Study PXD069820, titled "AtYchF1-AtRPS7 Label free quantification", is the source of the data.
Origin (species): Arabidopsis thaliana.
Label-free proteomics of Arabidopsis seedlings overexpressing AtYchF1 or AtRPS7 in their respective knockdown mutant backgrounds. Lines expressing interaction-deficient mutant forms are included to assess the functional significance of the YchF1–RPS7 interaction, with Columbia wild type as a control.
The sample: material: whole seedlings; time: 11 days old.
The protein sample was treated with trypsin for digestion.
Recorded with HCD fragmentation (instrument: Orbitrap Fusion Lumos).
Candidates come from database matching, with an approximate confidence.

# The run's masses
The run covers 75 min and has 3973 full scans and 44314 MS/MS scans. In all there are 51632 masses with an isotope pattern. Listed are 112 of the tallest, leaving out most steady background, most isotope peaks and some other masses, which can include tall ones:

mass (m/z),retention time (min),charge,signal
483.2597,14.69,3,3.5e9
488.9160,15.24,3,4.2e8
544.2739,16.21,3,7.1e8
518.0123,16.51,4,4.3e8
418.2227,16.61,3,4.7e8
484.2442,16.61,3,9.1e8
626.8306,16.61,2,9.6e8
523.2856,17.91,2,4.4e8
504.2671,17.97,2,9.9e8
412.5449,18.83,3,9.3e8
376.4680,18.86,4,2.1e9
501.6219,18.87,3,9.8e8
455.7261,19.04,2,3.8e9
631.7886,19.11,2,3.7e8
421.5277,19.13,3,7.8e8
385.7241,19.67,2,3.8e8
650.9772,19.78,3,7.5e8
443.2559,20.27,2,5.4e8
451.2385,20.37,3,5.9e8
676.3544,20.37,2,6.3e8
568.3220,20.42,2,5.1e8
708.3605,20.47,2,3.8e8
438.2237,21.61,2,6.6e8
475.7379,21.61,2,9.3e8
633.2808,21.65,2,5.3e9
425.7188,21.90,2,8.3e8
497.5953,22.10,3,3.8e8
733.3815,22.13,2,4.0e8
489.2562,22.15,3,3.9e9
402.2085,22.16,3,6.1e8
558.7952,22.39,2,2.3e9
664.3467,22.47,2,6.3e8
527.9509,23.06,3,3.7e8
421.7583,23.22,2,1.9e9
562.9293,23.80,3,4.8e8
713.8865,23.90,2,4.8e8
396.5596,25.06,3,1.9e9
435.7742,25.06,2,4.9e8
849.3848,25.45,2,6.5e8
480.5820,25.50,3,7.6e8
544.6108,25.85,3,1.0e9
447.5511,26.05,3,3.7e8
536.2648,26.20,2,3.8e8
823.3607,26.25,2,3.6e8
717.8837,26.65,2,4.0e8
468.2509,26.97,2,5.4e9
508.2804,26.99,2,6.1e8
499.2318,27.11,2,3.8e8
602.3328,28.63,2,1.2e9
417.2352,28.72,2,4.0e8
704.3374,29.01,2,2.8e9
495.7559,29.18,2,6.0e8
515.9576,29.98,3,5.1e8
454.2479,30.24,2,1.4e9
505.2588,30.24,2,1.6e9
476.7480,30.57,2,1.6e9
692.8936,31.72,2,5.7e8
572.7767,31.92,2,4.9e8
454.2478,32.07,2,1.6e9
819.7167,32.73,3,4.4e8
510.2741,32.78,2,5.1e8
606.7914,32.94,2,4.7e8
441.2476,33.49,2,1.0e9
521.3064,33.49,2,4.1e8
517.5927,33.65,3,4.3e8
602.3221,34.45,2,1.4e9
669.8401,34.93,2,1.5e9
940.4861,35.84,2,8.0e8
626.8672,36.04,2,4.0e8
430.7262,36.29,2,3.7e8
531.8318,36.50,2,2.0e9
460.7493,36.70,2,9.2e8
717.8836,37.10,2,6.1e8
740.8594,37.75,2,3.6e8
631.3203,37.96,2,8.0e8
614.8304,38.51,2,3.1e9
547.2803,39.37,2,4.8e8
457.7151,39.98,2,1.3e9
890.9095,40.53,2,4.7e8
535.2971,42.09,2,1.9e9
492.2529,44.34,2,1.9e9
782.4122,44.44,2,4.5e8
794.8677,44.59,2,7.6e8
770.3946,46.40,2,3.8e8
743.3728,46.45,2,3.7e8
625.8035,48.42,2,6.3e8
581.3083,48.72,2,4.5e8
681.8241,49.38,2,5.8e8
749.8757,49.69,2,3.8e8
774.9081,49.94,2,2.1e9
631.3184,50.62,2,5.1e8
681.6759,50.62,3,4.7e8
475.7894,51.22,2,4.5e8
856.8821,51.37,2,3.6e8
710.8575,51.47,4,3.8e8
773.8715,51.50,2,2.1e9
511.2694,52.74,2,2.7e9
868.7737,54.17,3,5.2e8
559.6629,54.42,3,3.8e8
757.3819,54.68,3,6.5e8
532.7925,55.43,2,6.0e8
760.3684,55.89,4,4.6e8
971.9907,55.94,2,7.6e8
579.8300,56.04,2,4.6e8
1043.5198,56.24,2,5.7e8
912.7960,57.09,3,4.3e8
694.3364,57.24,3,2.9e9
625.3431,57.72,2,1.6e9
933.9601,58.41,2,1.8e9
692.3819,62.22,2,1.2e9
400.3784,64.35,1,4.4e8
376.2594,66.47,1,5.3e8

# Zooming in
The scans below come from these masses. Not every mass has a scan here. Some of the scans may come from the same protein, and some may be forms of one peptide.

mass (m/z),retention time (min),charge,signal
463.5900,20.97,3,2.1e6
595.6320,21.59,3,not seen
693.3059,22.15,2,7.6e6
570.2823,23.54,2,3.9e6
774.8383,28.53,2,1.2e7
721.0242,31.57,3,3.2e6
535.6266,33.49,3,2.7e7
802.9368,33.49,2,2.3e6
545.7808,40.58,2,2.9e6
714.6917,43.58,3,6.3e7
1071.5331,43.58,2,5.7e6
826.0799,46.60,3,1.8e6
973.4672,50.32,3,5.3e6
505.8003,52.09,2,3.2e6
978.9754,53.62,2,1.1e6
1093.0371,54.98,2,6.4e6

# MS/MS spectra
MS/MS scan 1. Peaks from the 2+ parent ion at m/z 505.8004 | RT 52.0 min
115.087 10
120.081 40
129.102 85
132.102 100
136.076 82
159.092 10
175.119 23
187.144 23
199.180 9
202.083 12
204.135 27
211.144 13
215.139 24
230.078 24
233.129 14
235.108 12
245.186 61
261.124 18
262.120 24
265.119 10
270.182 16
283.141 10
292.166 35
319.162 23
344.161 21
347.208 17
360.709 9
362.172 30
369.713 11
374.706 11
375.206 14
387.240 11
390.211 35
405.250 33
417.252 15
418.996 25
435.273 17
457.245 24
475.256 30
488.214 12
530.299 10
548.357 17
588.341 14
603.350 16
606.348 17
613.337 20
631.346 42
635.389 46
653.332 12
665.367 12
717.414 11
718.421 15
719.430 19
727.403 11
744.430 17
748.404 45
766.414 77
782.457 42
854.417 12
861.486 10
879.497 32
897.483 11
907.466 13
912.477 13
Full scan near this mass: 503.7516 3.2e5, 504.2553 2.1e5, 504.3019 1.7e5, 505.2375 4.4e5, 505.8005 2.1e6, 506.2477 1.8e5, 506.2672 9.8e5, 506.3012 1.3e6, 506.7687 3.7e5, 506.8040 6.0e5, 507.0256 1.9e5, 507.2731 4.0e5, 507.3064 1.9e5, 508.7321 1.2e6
Annotated peaks:
132.102,y1 +L
245.186,y2 +L
606.348,y5 +PYT
719.430,y6 +L
292.166,b2 +YK
405.250,b3 +L
665.367,b5 +PY
766.414,b6 +T
879.497,b7 +L
588.341,y5-H2O
387.240,b3-H2O
748.404,b6-H2O
374.706,b6-H2O²⁺
861.486,b7-H2O
344.161,int. PYT-H2O
362.172,int. PYT
475.256,int. LPYT
136.076,imm. Y
Leading candidate: YKLPYTLL (prob. 95%)

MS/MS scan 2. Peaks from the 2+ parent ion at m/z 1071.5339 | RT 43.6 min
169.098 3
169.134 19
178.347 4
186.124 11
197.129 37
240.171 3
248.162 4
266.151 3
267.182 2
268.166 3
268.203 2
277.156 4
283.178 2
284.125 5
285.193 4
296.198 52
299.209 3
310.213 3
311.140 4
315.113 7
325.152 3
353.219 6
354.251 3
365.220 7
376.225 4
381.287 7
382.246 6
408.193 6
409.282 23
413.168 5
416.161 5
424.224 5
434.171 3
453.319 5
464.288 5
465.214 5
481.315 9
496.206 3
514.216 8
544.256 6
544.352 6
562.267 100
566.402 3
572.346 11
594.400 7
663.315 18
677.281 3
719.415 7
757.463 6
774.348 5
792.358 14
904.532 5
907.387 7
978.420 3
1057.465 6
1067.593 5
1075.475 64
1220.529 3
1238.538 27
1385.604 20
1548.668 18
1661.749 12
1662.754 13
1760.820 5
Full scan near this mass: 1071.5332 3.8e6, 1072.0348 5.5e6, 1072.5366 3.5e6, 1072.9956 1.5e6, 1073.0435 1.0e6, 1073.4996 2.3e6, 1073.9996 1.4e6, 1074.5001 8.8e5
Annotated peaks:
248.162,y2 +TK
408.193,y3 +C[Carbamidomethyl]
465.214,y4 +G
562.267,y5 +P
663.315,y6 +T
792.358,y7 +E
907.387,y8 +D
978.420,y9 +A
1075.475,y10 +P
1238.538,y11 +Y
1385.604,y12 +F
1548.668,y13 +Y
1661.749,y14 +L
1760.820,y15 +V
186.124,b2 +GK
283.178,b3 +P
382.246,b4 +V
481.315,b5 +V
594.400,b6 +L
757.463,b7 +Y
904.532,b8 +F
1067.593,b9 +Y
544.256,y5-H2O
774.348,y7-H2O
1057.465,y10-H2O
1220.529,y11-H2O
169.098,b2-NH3
266.151,b3-NH3
365.220,b4-NH3
464.288,b5-NH3
354.251,a4
453.319,a5
566.402,a6
169.134,int. PV-CO
197.129,int. PV
277.156,int. LY
284.125,int. PAD
296.198,int. PVV
311.140,int. YF
315.113,int. PGC[Carbamidomethyl]
376.225,int. VLY
409.282,int. PVVL
413.168,int. PADE
416.161,int. TPGC[Carbamidomethyl]
424.224,int. LYF
514.216,int. PADET
572.346,int. PVVLY
719.415,int. PVVLYF
1662.754,y14 isotope
Leading candidate: GKPVVLYFYPADETPGC[Carbamidomethyl]TK (prob. 99%)

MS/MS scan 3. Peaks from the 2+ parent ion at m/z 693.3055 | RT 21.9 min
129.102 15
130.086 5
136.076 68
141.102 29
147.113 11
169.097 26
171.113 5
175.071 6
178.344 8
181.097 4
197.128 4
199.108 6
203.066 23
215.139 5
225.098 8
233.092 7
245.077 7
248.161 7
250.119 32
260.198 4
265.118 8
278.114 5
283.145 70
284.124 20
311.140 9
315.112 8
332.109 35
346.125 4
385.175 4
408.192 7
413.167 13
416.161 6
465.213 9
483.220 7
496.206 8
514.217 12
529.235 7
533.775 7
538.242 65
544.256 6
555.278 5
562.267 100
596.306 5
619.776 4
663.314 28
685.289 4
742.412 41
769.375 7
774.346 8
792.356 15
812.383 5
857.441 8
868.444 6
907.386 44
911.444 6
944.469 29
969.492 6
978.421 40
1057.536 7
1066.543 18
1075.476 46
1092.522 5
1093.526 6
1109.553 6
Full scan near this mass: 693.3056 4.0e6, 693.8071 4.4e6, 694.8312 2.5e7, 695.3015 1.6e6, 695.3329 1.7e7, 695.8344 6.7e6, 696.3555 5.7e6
Relative to scan 2, this peptide measures about 756.46 Da lighter. Shared peaks include scan 2's y2, y4, y5, y6, y7, y8 and y10. Moved by the same mass: that scan's b9 to 311.140 (b2 here).
Annotated peaks:
147.113,y1 +K
248.161,y2 +T
465.213,y4 +GC[Carbamidomethyl]
562.267,y5 +P
663.314,y6 +T
792.356,y7 +E
907.386,y8 +D
1075.476,y10 +PA
538.242,y10²⁺
619.776,y11²⁺ +Y
311.140,b2 +FY
408.192,b3 +P
978.421,b9
129.102,y1-H2O
130.086,y1-NH3
544.256,y5-H2O
774.346,y7-H2O
529.235,y10-H2O²⁺
283.145,a2
141.102,int. PA-CO
169.097,int. PA
171.113,int. TP-CO
181.097,int. TP-H2O
199.108,int. TP
245.077,int. DE
284.124,int. PAD
315.112,int. PGC[Carbamidomethyl]
346.125,int. DET
385.175,int. ETPG
413.167,int. PADE
416.161,int. TPGC[Carbamidomethyl]
514.217,int. PADET
136.076,imm. Y
Leading candidate: FYPADETPGC[Carbamidomethyl]TK (prob. 99%)

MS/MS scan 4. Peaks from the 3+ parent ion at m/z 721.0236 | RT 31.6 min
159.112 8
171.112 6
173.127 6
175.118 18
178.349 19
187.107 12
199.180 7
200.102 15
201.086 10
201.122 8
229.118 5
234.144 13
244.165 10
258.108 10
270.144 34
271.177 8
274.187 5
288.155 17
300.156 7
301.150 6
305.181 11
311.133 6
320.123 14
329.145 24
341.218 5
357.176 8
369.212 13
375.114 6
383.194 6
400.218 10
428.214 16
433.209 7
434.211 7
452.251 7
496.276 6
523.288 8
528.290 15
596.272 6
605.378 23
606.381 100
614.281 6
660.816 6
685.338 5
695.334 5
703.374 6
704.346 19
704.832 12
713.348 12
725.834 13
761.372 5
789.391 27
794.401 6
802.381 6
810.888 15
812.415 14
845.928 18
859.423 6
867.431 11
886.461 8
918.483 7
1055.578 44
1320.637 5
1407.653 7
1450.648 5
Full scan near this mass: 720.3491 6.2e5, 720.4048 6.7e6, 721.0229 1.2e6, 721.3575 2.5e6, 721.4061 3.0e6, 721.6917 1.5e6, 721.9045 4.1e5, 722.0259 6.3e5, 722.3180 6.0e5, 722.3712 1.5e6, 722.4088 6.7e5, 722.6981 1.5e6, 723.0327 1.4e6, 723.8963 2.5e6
Annotated peaks:
234.144,y2 +SK
305.181,y3 +A
452.251,y4 +F
523.288,y5 +A
918.483,y8 +SHK[Carbamyl]
1450.648,y14
725.834,y14²⁺
810.888,y16²⁺ +GI
867.431,y17²⁺ +I
200.102,b3 +AGA
329.145,b4 +E
428.214,b5 +V
288.155,y3-NH3
802.381,y16-NH3²⁺
311.133,b4-H2O
301.150,a4
400.218,a5
258.108,int. GAE
300.156,int. AEV
357.176,int. GAEV
375.114,int. SGDD
Leading candidate: AGAEVIGISGDDSASHK[Carbamyl]AFASK (prob. 40%)

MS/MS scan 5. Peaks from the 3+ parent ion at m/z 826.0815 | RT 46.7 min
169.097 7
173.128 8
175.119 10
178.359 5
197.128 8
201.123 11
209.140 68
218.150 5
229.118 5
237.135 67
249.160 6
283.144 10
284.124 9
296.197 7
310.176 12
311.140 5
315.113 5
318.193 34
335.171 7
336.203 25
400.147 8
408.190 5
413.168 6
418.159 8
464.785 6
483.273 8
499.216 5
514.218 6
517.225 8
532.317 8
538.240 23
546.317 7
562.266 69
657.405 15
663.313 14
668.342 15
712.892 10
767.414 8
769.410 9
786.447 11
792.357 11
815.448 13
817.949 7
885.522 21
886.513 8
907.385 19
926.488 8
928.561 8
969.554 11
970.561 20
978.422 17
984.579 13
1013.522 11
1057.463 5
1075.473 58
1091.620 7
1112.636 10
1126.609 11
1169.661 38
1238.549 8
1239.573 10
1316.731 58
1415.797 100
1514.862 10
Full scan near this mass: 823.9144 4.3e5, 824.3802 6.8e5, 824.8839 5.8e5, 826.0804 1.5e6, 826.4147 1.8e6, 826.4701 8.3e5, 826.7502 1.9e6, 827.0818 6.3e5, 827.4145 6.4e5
Relative to scan 2, the neutral mass is about 334.17 Da heavier. The peaks in common include scan 2's y3, y5, y6, y7, y8, y9 and y10. Shifted by that mass: that scan's b6 to 928.561 (b8 here), b7 to 1091.620 (b9 here).
Annotated peaks:
408.190,y3 +C[Carbamidomethyl]TK
562.266,y5 +PG
663.313,y6 +T
792.357,y7 +E
907.385,y8 +D
978.422,y9 +A
1075.473,y10 +P
538.240,y10²⁺
335.171,b2 +YK[Carbamyl]
928.561,b8
464.785,b8²⁺
1091.620,b9 +Y
546.317,b9²⁺
1057.463,y10-H2O
284.124,int. PAD
296.197,int. PVV
315.113,int. PGC[Carbamidomethyl]
413.168,int. PADE
514.218,int. PADET
Leading candidate: YK[Carbamyl]GKPVVLYFYPADETPGC[Carbamidomethyl]TK (prob. 65%); [Carbamyl]-YKGKPVVLYFYPADETPGC[Carbamidomethyl]TK (prob. 20%)

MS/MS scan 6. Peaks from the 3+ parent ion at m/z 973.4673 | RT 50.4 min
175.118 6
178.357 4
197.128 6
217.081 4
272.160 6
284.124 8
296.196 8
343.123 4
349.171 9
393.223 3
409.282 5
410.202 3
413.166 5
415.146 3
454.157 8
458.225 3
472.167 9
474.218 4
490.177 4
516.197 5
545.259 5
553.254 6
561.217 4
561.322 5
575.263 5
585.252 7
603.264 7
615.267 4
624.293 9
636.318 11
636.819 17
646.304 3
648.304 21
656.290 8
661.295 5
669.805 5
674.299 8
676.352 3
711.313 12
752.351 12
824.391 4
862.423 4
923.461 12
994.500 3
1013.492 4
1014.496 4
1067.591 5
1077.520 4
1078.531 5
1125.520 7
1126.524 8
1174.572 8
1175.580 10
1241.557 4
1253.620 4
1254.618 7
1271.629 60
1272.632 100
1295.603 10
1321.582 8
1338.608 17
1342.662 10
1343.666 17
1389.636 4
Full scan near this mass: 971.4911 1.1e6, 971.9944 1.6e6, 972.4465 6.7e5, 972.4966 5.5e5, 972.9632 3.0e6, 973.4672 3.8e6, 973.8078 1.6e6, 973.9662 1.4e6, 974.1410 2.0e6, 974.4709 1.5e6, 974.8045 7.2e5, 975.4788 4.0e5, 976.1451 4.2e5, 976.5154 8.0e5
Annotated peaks:
175.118,y1 +R
393.223,y3 +AF
553.254,y4 +C[Carbamidomethyl]
624.293,y5 +A
752.351,y6 +Q
923.461,y7 +K[Carbamyl]
1241.557,y10 +GC[Carbamidomethyl]T
1338.608,y11 +P
669.805,y11²⁺
1067.591,b9
1321.582,y11-NH3
661.295,y11-NH3²⁺
1174.572,b21-H2O²⁺
Leading candidate: GKPVVLYFYPADETPGC[Carbamidomethyl]TK[Carbamyl]QAC[Carbamidomethyl]AFR (prob. 40%)

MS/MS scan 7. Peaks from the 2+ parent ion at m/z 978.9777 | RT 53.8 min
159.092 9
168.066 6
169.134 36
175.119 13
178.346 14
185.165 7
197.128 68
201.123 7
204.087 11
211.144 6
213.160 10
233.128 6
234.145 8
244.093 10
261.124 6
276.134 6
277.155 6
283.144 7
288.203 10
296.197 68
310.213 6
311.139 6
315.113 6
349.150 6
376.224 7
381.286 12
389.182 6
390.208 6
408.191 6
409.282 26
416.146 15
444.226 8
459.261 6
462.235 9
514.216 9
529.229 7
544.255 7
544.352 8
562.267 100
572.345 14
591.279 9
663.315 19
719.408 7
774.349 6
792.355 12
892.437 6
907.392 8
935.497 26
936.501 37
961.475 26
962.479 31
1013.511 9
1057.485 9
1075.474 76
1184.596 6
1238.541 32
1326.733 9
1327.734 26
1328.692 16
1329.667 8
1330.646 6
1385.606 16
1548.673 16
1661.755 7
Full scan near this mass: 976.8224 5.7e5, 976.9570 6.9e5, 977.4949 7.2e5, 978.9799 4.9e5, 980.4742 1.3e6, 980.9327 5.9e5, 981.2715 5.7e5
Against scan 2, this peptide measures about 185.11 Da lighter. Shared peaks include that scan's y6, y7, y8, y10, y11, y12, y13 and y14. Moved by the same mass: scan 2's b4 to 197.128 (b2 here), b5 to 296.197 (b3 here), b6 to 409.282 (b4 here), b7 to 572.345 (b5 here), b8 to 719.408 (b6 here).
Annotated peaks:
408.191,y3 +C[Carbamidomethyl]TK
562.267,y5 +PG
663.315,y6 +T
792.355,y7 +E
907.392,y8 +D
1075.474,y10 +PA
1238.541,y11 +Y
1385.606,y12 +F
1548.673,y13 +Y
1661.755,y14 +L
197.128,b2 +PV
296.197,b3 +V
409.282,b4 +L
572.345,b5 +Y
719.408,b6 +F
544.255,y5-H2O
774.349,y7-H2O
169.134,a2
381.286,a4
544.352,a5
185.165,int. VL-CO
213.160,int. VL
233.128,int. YP-CO
261.124,int. YP
277.155,int. LY
283.144,int. YF-CO
311.139,int. YF
315.113,int. PGC[Carbamidomethyl]
376.224,int. VLY
514.216,int. PADET
Leading candidate: PVVLYFYPADETPGC[Carbamidomethyl]TK (prob. 99%)

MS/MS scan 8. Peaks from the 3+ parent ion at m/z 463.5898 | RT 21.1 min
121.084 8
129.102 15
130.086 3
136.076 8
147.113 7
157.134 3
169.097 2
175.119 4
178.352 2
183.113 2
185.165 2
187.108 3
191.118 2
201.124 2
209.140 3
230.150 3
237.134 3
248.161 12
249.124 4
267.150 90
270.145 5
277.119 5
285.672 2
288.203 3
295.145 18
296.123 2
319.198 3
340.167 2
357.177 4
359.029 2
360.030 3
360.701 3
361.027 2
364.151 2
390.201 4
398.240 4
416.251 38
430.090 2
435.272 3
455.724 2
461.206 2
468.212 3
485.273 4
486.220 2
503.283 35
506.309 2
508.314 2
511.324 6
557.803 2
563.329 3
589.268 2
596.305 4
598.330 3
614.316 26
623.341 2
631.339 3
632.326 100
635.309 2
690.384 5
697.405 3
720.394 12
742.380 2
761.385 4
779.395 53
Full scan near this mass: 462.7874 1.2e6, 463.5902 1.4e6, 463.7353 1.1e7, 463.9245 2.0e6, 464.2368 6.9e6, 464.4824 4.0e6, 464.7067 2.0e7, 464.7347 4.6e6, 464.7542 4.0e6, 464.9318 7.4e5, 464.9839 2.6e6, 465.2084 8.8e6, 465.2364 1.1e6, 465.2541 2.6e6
Annotated peaks:
147.113,y1 +K
508.314,y4 +FTL
623.341,y5 +D
720.394,y6 +P
360.701,y6²⁺
598.330,b6
129.102,y1-H2O
130.086,y1-NH3
191.118,b4-H2O²⁺
Leading candidate: VNKGQAAPDFTLK (prob. 85%)
Looks chimeric with: FFESPATK/2 at m/z 463.73, with y2 248.161, b2 295.145, y3 319.198, y4 416.251, y5 503.283, y6 632.326, y7 779.395

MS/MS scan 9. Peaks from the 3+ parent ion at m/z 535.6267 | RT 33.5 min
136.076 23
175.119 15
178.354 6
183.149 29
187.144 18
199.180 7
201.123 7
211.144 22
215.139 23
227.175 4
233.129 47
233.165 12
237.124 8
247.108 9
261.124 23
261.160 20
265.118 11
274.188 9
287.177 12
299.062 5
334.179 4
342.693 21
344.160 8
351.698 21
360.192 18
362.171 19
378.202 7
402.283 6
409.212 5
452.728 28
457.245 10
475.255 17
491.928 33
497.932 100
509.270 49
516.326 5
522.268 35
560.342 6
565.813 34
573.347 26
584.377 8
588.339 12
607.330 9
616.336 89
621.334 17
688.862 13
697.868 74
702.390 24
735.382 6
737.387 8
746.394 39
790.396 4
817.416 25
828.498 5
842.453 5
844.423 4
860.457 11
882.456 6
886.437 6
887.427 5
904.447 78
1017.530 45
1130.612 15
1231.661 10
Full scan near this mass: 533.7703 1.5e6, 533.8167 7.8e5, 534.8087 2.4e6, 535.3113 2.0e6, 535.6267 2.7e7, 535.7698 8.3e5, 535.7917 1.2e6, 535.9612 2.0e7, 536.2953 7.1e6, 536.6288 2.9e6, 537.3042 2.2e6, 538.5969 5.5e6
Annotated peaks:
175.119,y1 +R
274.188,y2 +V
402.283,y3 +K
516.326,y4 +N
573.347,y5 +G
287.177,y5²⁺
702.390,y6 +E
351.698,y6²⁺
817.416,y7 +D
409.212,y7²⁺
904.447,y8 +S
452.728,y8²⁺
1017.530,y9 +L
509.270,y9²⁺
1130.612,y10 +L
565.813,y10²⁺
1231.661,y11 +T
616.336,y11²⁺
697.868,y12²⁺ +Y
746.394,y13²⁺ +P
497.932,y13³⁺
211.144,b2 +LP
475.255,b4 +YT
588.339,b5 +L
342.693,y6-H2O²⁺
886.437,y8-H2O
887.427,y8-NH3
607.330,y11-H2O²⁺
688.862,y12-H2O²⁺
737.387,y13-H2O²⁺
457.245,b4-H2O
183.149,a2
560.342,a5
187.144,int. TL-CO
199.180,int. LL-CO
201.123,int. LS
215.139,int. TL
227.175,int. LL
233.129,int. PY-CO
237.124,int. YT-CO
247.108,int. YT-H2O
261.124,int. PY
265.118,int. YT
344.160,int. PYT-H2O
360.192,int. YTL-H2O
362.171,int. PYT
378.202,int. YTL
136.076,imm. Y
Leading candidate: LPYTLLSDEGNKVR (prob. 99%)

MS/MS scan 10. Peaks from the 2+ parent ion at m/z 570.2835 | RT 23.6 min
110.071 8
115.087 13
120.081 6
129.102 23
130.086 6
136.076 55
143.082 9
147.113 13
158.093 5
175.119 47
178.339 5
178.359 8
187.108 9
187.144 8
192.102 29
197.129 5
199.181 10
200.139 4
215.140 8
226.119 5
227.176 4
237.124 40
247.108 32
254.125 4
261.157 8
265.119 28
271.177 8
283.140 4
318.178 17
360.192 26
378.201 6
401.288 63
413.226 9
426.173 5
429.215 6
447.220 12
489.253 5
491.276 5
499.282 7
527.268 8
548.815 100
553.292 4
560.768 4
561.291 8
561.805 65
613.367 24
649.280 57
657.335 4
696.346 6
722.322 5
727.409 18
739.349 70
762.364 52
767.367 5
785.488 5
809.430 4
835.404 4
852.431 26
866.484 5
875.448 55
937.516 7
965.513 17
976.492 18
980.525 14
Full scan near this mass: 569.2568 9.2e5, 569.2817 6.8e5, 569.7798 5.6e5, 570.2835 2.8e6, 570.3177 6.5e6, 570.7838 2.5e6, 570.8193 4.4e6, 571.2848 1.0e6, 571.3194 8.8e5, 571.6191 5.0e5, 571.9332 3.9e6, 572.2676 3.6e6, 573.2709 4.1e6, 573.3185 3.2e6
Annotated peaks:
147.113,y1 +K
261.157,y2 +N
318.178,y3 +G
447.220,y4 +E
649.280,y6 +SD
762.364,y7 +L
875.448,y8 +L
976.492,y9 +T
265.119,b2 +YT
378.201,b3 +L
129.102,y1-H2O
130.086,y1-NH3
247.108,b2-H2O
360.192,b3-H2O
237.124,a2
136.076,imm. Y
Leading candidate: YTLLSDEGNK (prob. 99%)

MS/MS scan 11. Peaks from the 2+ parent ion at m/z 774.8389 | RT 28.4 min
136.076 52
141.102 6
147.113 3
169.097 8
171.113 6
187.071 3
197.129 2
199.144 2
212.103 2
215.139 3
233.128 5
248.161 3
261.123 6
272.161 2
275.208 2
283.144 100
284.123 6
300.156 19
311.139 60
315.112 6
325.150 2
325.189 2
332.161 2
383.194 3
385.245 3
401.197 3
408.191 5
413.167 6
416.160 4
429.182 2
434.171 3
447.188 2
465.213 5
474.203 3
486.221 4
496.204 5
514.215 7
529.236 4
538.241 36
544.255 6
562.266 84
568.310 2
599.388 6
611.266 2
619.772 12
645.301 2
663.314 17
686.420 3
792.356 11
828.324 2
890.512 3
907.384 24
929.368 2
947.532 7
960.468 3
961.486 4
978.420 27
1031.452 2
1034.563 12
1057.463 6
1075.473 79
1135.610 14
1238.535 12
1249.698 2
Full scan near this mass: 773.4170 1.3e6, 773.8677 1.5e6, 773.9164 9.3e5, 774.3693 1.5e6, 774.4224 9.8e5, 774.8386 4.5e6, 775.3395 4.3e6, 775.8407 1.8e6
Relative to scan 3, this peptide measures about 163.07 Da heavier. Shared peaks include scan 3's y4, y5, y6, y7, y8, y10, y10²⁺ and y11²⁺. Moved by the same mass: scan 3's b2 to 474.203 (b3 here).
Annotated peaks:
147.113,y1 +K
248.161,y2 +T
408.191,y3 +C[Carbamidomethyl]
465.213,y4 +G
562.266,y5 +P
663.314,y6 +T
332.161,y6²⁺
792.356,y7 +E
907.384,y8 +D
978.420,y9 +A
1075.473,y10 +P
538.241,y10²⁺
1238.535,y11 +Y
619.772,y11²⁺
311.139,b2 +YF
474.203,b3 +Y
544.255,y5-H2O
645.301,y6-H2O
1057.463,y10-H2O
529.236,y10-H2O²⁺
283.144,a2
141.102,int. PA-CO
169.097,int. PA
187.071,int. AD
233.128,int. YP-CO
261.123,int. YP
284.123,int. PAD
315.112,int. PGC[Carbamidomethyl]
413.167,int. PADE
416.160,int. TPGC[Carbamidomethyl]
447.188,int. YPAD
514.215,int. PADET
611.266,int. PADETP
136.076,imm. Y
Leading candidate: YFYPADETPGC[Carbamidomethyl]TK (prob. 99%)

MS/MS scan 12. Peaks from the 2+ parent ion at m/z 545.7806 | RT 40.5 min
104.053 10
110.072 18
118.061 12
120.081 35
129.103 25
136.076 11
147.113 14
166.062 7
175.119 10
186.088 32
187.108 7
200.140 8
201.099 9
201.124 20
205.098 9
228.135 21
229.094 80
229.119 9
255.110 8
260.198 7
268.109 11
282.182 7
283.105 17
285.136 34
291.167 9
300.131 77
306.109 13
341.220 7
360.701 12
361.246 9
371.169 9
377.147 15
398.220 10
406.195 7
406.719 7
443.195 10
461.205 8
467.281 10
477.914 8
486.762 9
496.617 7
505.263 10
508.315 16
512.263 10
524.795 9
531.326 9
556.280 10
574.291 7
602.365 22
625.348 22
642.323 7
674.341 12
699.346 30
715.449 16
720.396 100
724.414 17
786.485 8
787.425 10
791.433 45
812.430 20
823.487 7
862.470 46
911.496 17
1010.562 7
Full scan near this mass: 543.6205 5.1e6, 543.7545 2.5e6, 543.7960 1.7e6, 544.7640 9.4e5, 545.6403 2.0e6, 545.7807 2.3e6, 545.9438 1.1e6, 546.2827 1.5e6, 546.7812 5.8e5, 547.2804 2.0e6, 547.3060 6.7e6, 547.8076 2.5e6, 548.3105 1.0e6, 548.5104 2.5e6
Relative to scan 8, this peptide measures about 298.20 Da lighter. Recurring here: scan 8's y1, y4, y6 and y6²⁺. Shifted by that mass: that scan's b6 to 300.131 (b3 here).
Annotated peaks:
147.113,y1 +K
260.198,y2 +L
361.246,y3 +T
508.315,y4 +F
720.396,y6 +PD
360.701,y6²⁺
791.433,y7 +A
862.470,y8 +A
229.094,b2 +[Carbamyl]-GQ
300.131,b3 +A
371.169,b4 +A
129.103,y1-H2O
486.762,y9-H2O²⁺
283.105,b3-NH3
201.099,a2
461.205,int. PDFT
574.291,int. PDFTL
120.081,imm. F
Leading candidate: [Carbamyl]-GQAAPDFTLK (prob. 85%)

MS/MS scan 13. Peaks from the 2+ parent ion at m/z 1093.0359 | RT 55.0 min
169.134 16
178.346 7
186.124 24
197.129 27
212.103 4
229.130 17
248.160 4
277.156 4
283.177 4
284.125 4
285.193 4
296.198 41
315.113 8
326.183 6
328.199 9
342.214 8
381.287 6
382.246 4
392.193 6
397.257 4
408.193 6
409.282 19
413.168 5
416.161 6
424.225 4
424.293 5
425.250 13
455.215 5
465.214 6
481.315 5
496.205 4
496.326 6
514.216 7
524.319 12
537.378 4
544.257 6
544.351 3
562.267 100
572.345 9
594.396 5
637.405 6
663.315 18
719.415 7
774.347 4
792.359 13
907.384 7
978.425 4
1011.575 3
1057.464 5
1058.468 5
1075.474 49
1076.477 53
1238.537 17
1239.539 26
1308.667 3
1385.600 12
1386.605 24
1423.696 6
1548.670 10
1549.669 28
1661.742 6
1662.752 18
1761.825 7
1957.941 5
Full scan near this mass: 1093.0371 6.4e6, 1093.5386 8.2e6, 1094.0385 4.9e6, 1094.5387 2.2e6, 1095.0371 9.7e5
Relative to scan 2, the neutral mass is about 43.00 Da heavier. Shared peaks include scan 2's y7, y8, y9, y10, y11, y12, y13 and y14. Moved by the same mass: scan 2's b2 to 229.130, b3 to 326.183, b4 to 425.250, b5 to 524.319, b6 to 637.405.
Annotated peaks:
248.160,y2 +TK
408.193,y3 +C[Carbamidomethyl]
465.214,y4 +G
562.267,y5 +P
663.315,y6 +T
792.359,y7 +E
907.384,y8 +D
978.425,y9 +A
1075.474,y10 +P
1238.537,y11 +Y
1385.600,y12 +F
1548.670,y13 +Y
1661.742,y14 +L
229.130,b2 +GK[Carbamyl]
326.183,b3 +P
425.250,b4 +V
524.319,b5 +V
637.405,b6 +L
544.257,y5-H2O
774.347,y7-H2O
1057.464,y10-H2O
212.103,b2-NH3
397.257,a4
496.326,a5
169.134,int. PV-CO
197.129,int. PV
277.156,int. LY
284.125,int. PAD
296.198,int. PVV
315.113,int. PGC[Carbamidomethyl]
409.282,int. PVVL
413.168,int. PADE
416.161,int. TPGC[Carbamidomethyl]
424.225,int. LYF
514.216,int. PADET
572.345,int. PVVLY
719.415,int. PVVLYF
1058.468,y10-H2O isotope
1076.477,y10 isotope
1239.539,y11 isotope
Leading candidate: GK[Carbamyl]PVVLYFYPADETPGC[Carbamidomethyl]TK (prob. 85%); [Carbamyl]-GKPVVLYFYPADETPGC[Carbamidomethyl]TK (prob. 5%)

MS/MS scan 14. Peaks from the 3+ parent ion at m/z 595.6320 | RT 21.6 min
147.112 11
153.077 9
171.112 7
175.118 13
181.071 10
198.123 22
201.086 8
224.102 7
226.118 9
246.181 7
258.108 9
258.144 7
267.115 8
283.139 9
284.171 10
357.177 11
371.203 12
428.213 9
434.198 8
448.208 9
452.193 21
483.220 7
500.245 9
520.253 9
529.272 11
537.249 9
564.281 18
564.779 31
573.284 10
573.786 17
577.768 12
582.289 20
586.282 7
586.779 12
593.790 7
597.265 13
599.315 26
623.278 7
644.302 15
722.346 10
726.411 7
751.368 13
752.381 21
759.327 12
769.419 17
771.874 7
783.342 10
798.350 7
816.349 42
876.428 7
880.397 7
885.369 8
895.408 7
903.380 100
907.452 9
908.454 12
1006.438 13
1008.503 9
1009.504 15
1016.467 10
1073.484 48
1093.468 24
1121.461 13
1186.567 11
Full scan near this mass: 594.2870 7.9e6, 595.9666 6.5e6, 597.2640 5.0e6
Annotated peaks:
147.112,y1 +K
284.171,y2 +H
529.272,y5 +SAS
644.302,y6 +D
759.327,y7 +D
816.349,y8 +G
903.380,y9 +S
452.193,y9²⁺
1016.467,y10 +I
1073.484,y11 +G
537.249,y11²⁺
1186.567,y12 +I
593.790,y12²⁺
771.874,y16²⁺
371.203,b4
500.245,b5 +E
599.315,b6 +V
769.419,b8 +IG
751.368,b16²⁺
798.350,y8-H2O
885.369,y9-H2O
226.118,b2-NH3
283.139,b3-NH3
483.220,b5-NH3
582.289,b6-NH3
171.112,int. IG
201.086,int. AE
258.108,int. GAE
258.144,int. GIS
357.177,int. GAEV
Leading candidate: [Carbamyl]-KAGAEVIGISGDDSASHK (prob. 90%)

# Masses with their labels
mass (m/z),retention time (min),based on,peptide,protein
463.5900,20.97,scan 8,VNKGQAAPDFTLK,PRXQ
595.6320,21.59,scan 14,[Carbamyl]-KAGAEVIGISGDDSASHK,PRXQ
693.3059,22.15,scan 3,FYPADETPGC[Carbamidomethyl]TK,PRXQ
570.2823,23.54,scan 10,YTLLSDEGNK,PRXQ
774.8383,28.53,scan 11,YFYPADETPGC[Carbamidomethyl]TK,PRXQ
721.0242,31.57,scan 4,AGAEVIGISGDDSASHK[Carbamyl]AFASK (only a guess),"PRXQ, if the peptide is right"
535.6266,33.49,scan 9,LPYTLLSDEGNKVR,PRXQ
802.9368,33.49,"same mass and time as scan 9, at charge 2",LPYTLLSDEGNKVR,PRXQ
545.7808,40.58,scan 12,[Carbamyl]-GQAAPDFTLK,PRXQ
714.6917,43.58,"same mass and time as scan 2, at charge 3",GKPVVLYFYPADETPGC[Carbamidomethyl]TK,PRXQ
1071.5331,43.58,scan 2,GKPVVLYFYPADETPGC[Carbamidomethyl]TK,PRXQ
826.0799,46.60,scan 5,YK[Carbamyl]GKPVVLYFYPADETPGC[Carbamidomethyl]TK (site uncertain),PRXQ
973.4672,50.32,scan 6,GKPVVLYFYPADETPGC[Carbamidomethyl]TK[Carbamyl]QAC[Carbamidomethyl]AFR (only a guess),"PRXQ, if the peptide is right"
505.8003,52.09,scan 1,YKLPYTLL,PRXQ
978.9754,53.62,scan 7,PVVLYFYPADETPGC[Carbamidomethyl]TK,PRXQ
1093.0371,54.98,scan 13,GK[Carbamyl]PVVLYFYPADETPGC[Carbamidomethyl]TK (site uncertain),PRXQ

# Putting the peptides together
- Scans 1, 2, 3, 5, 7, 8, 9, 10, 11, 12, 13 and 14: 11 peptides of Peroxiredoxin Q, chloroplastic (PRXQ, Q9LU86). These scans cover residues 69-81, 93-113, 127-144 and 150-165 of its 216 residues. Scans 4 and 6 may belong here too.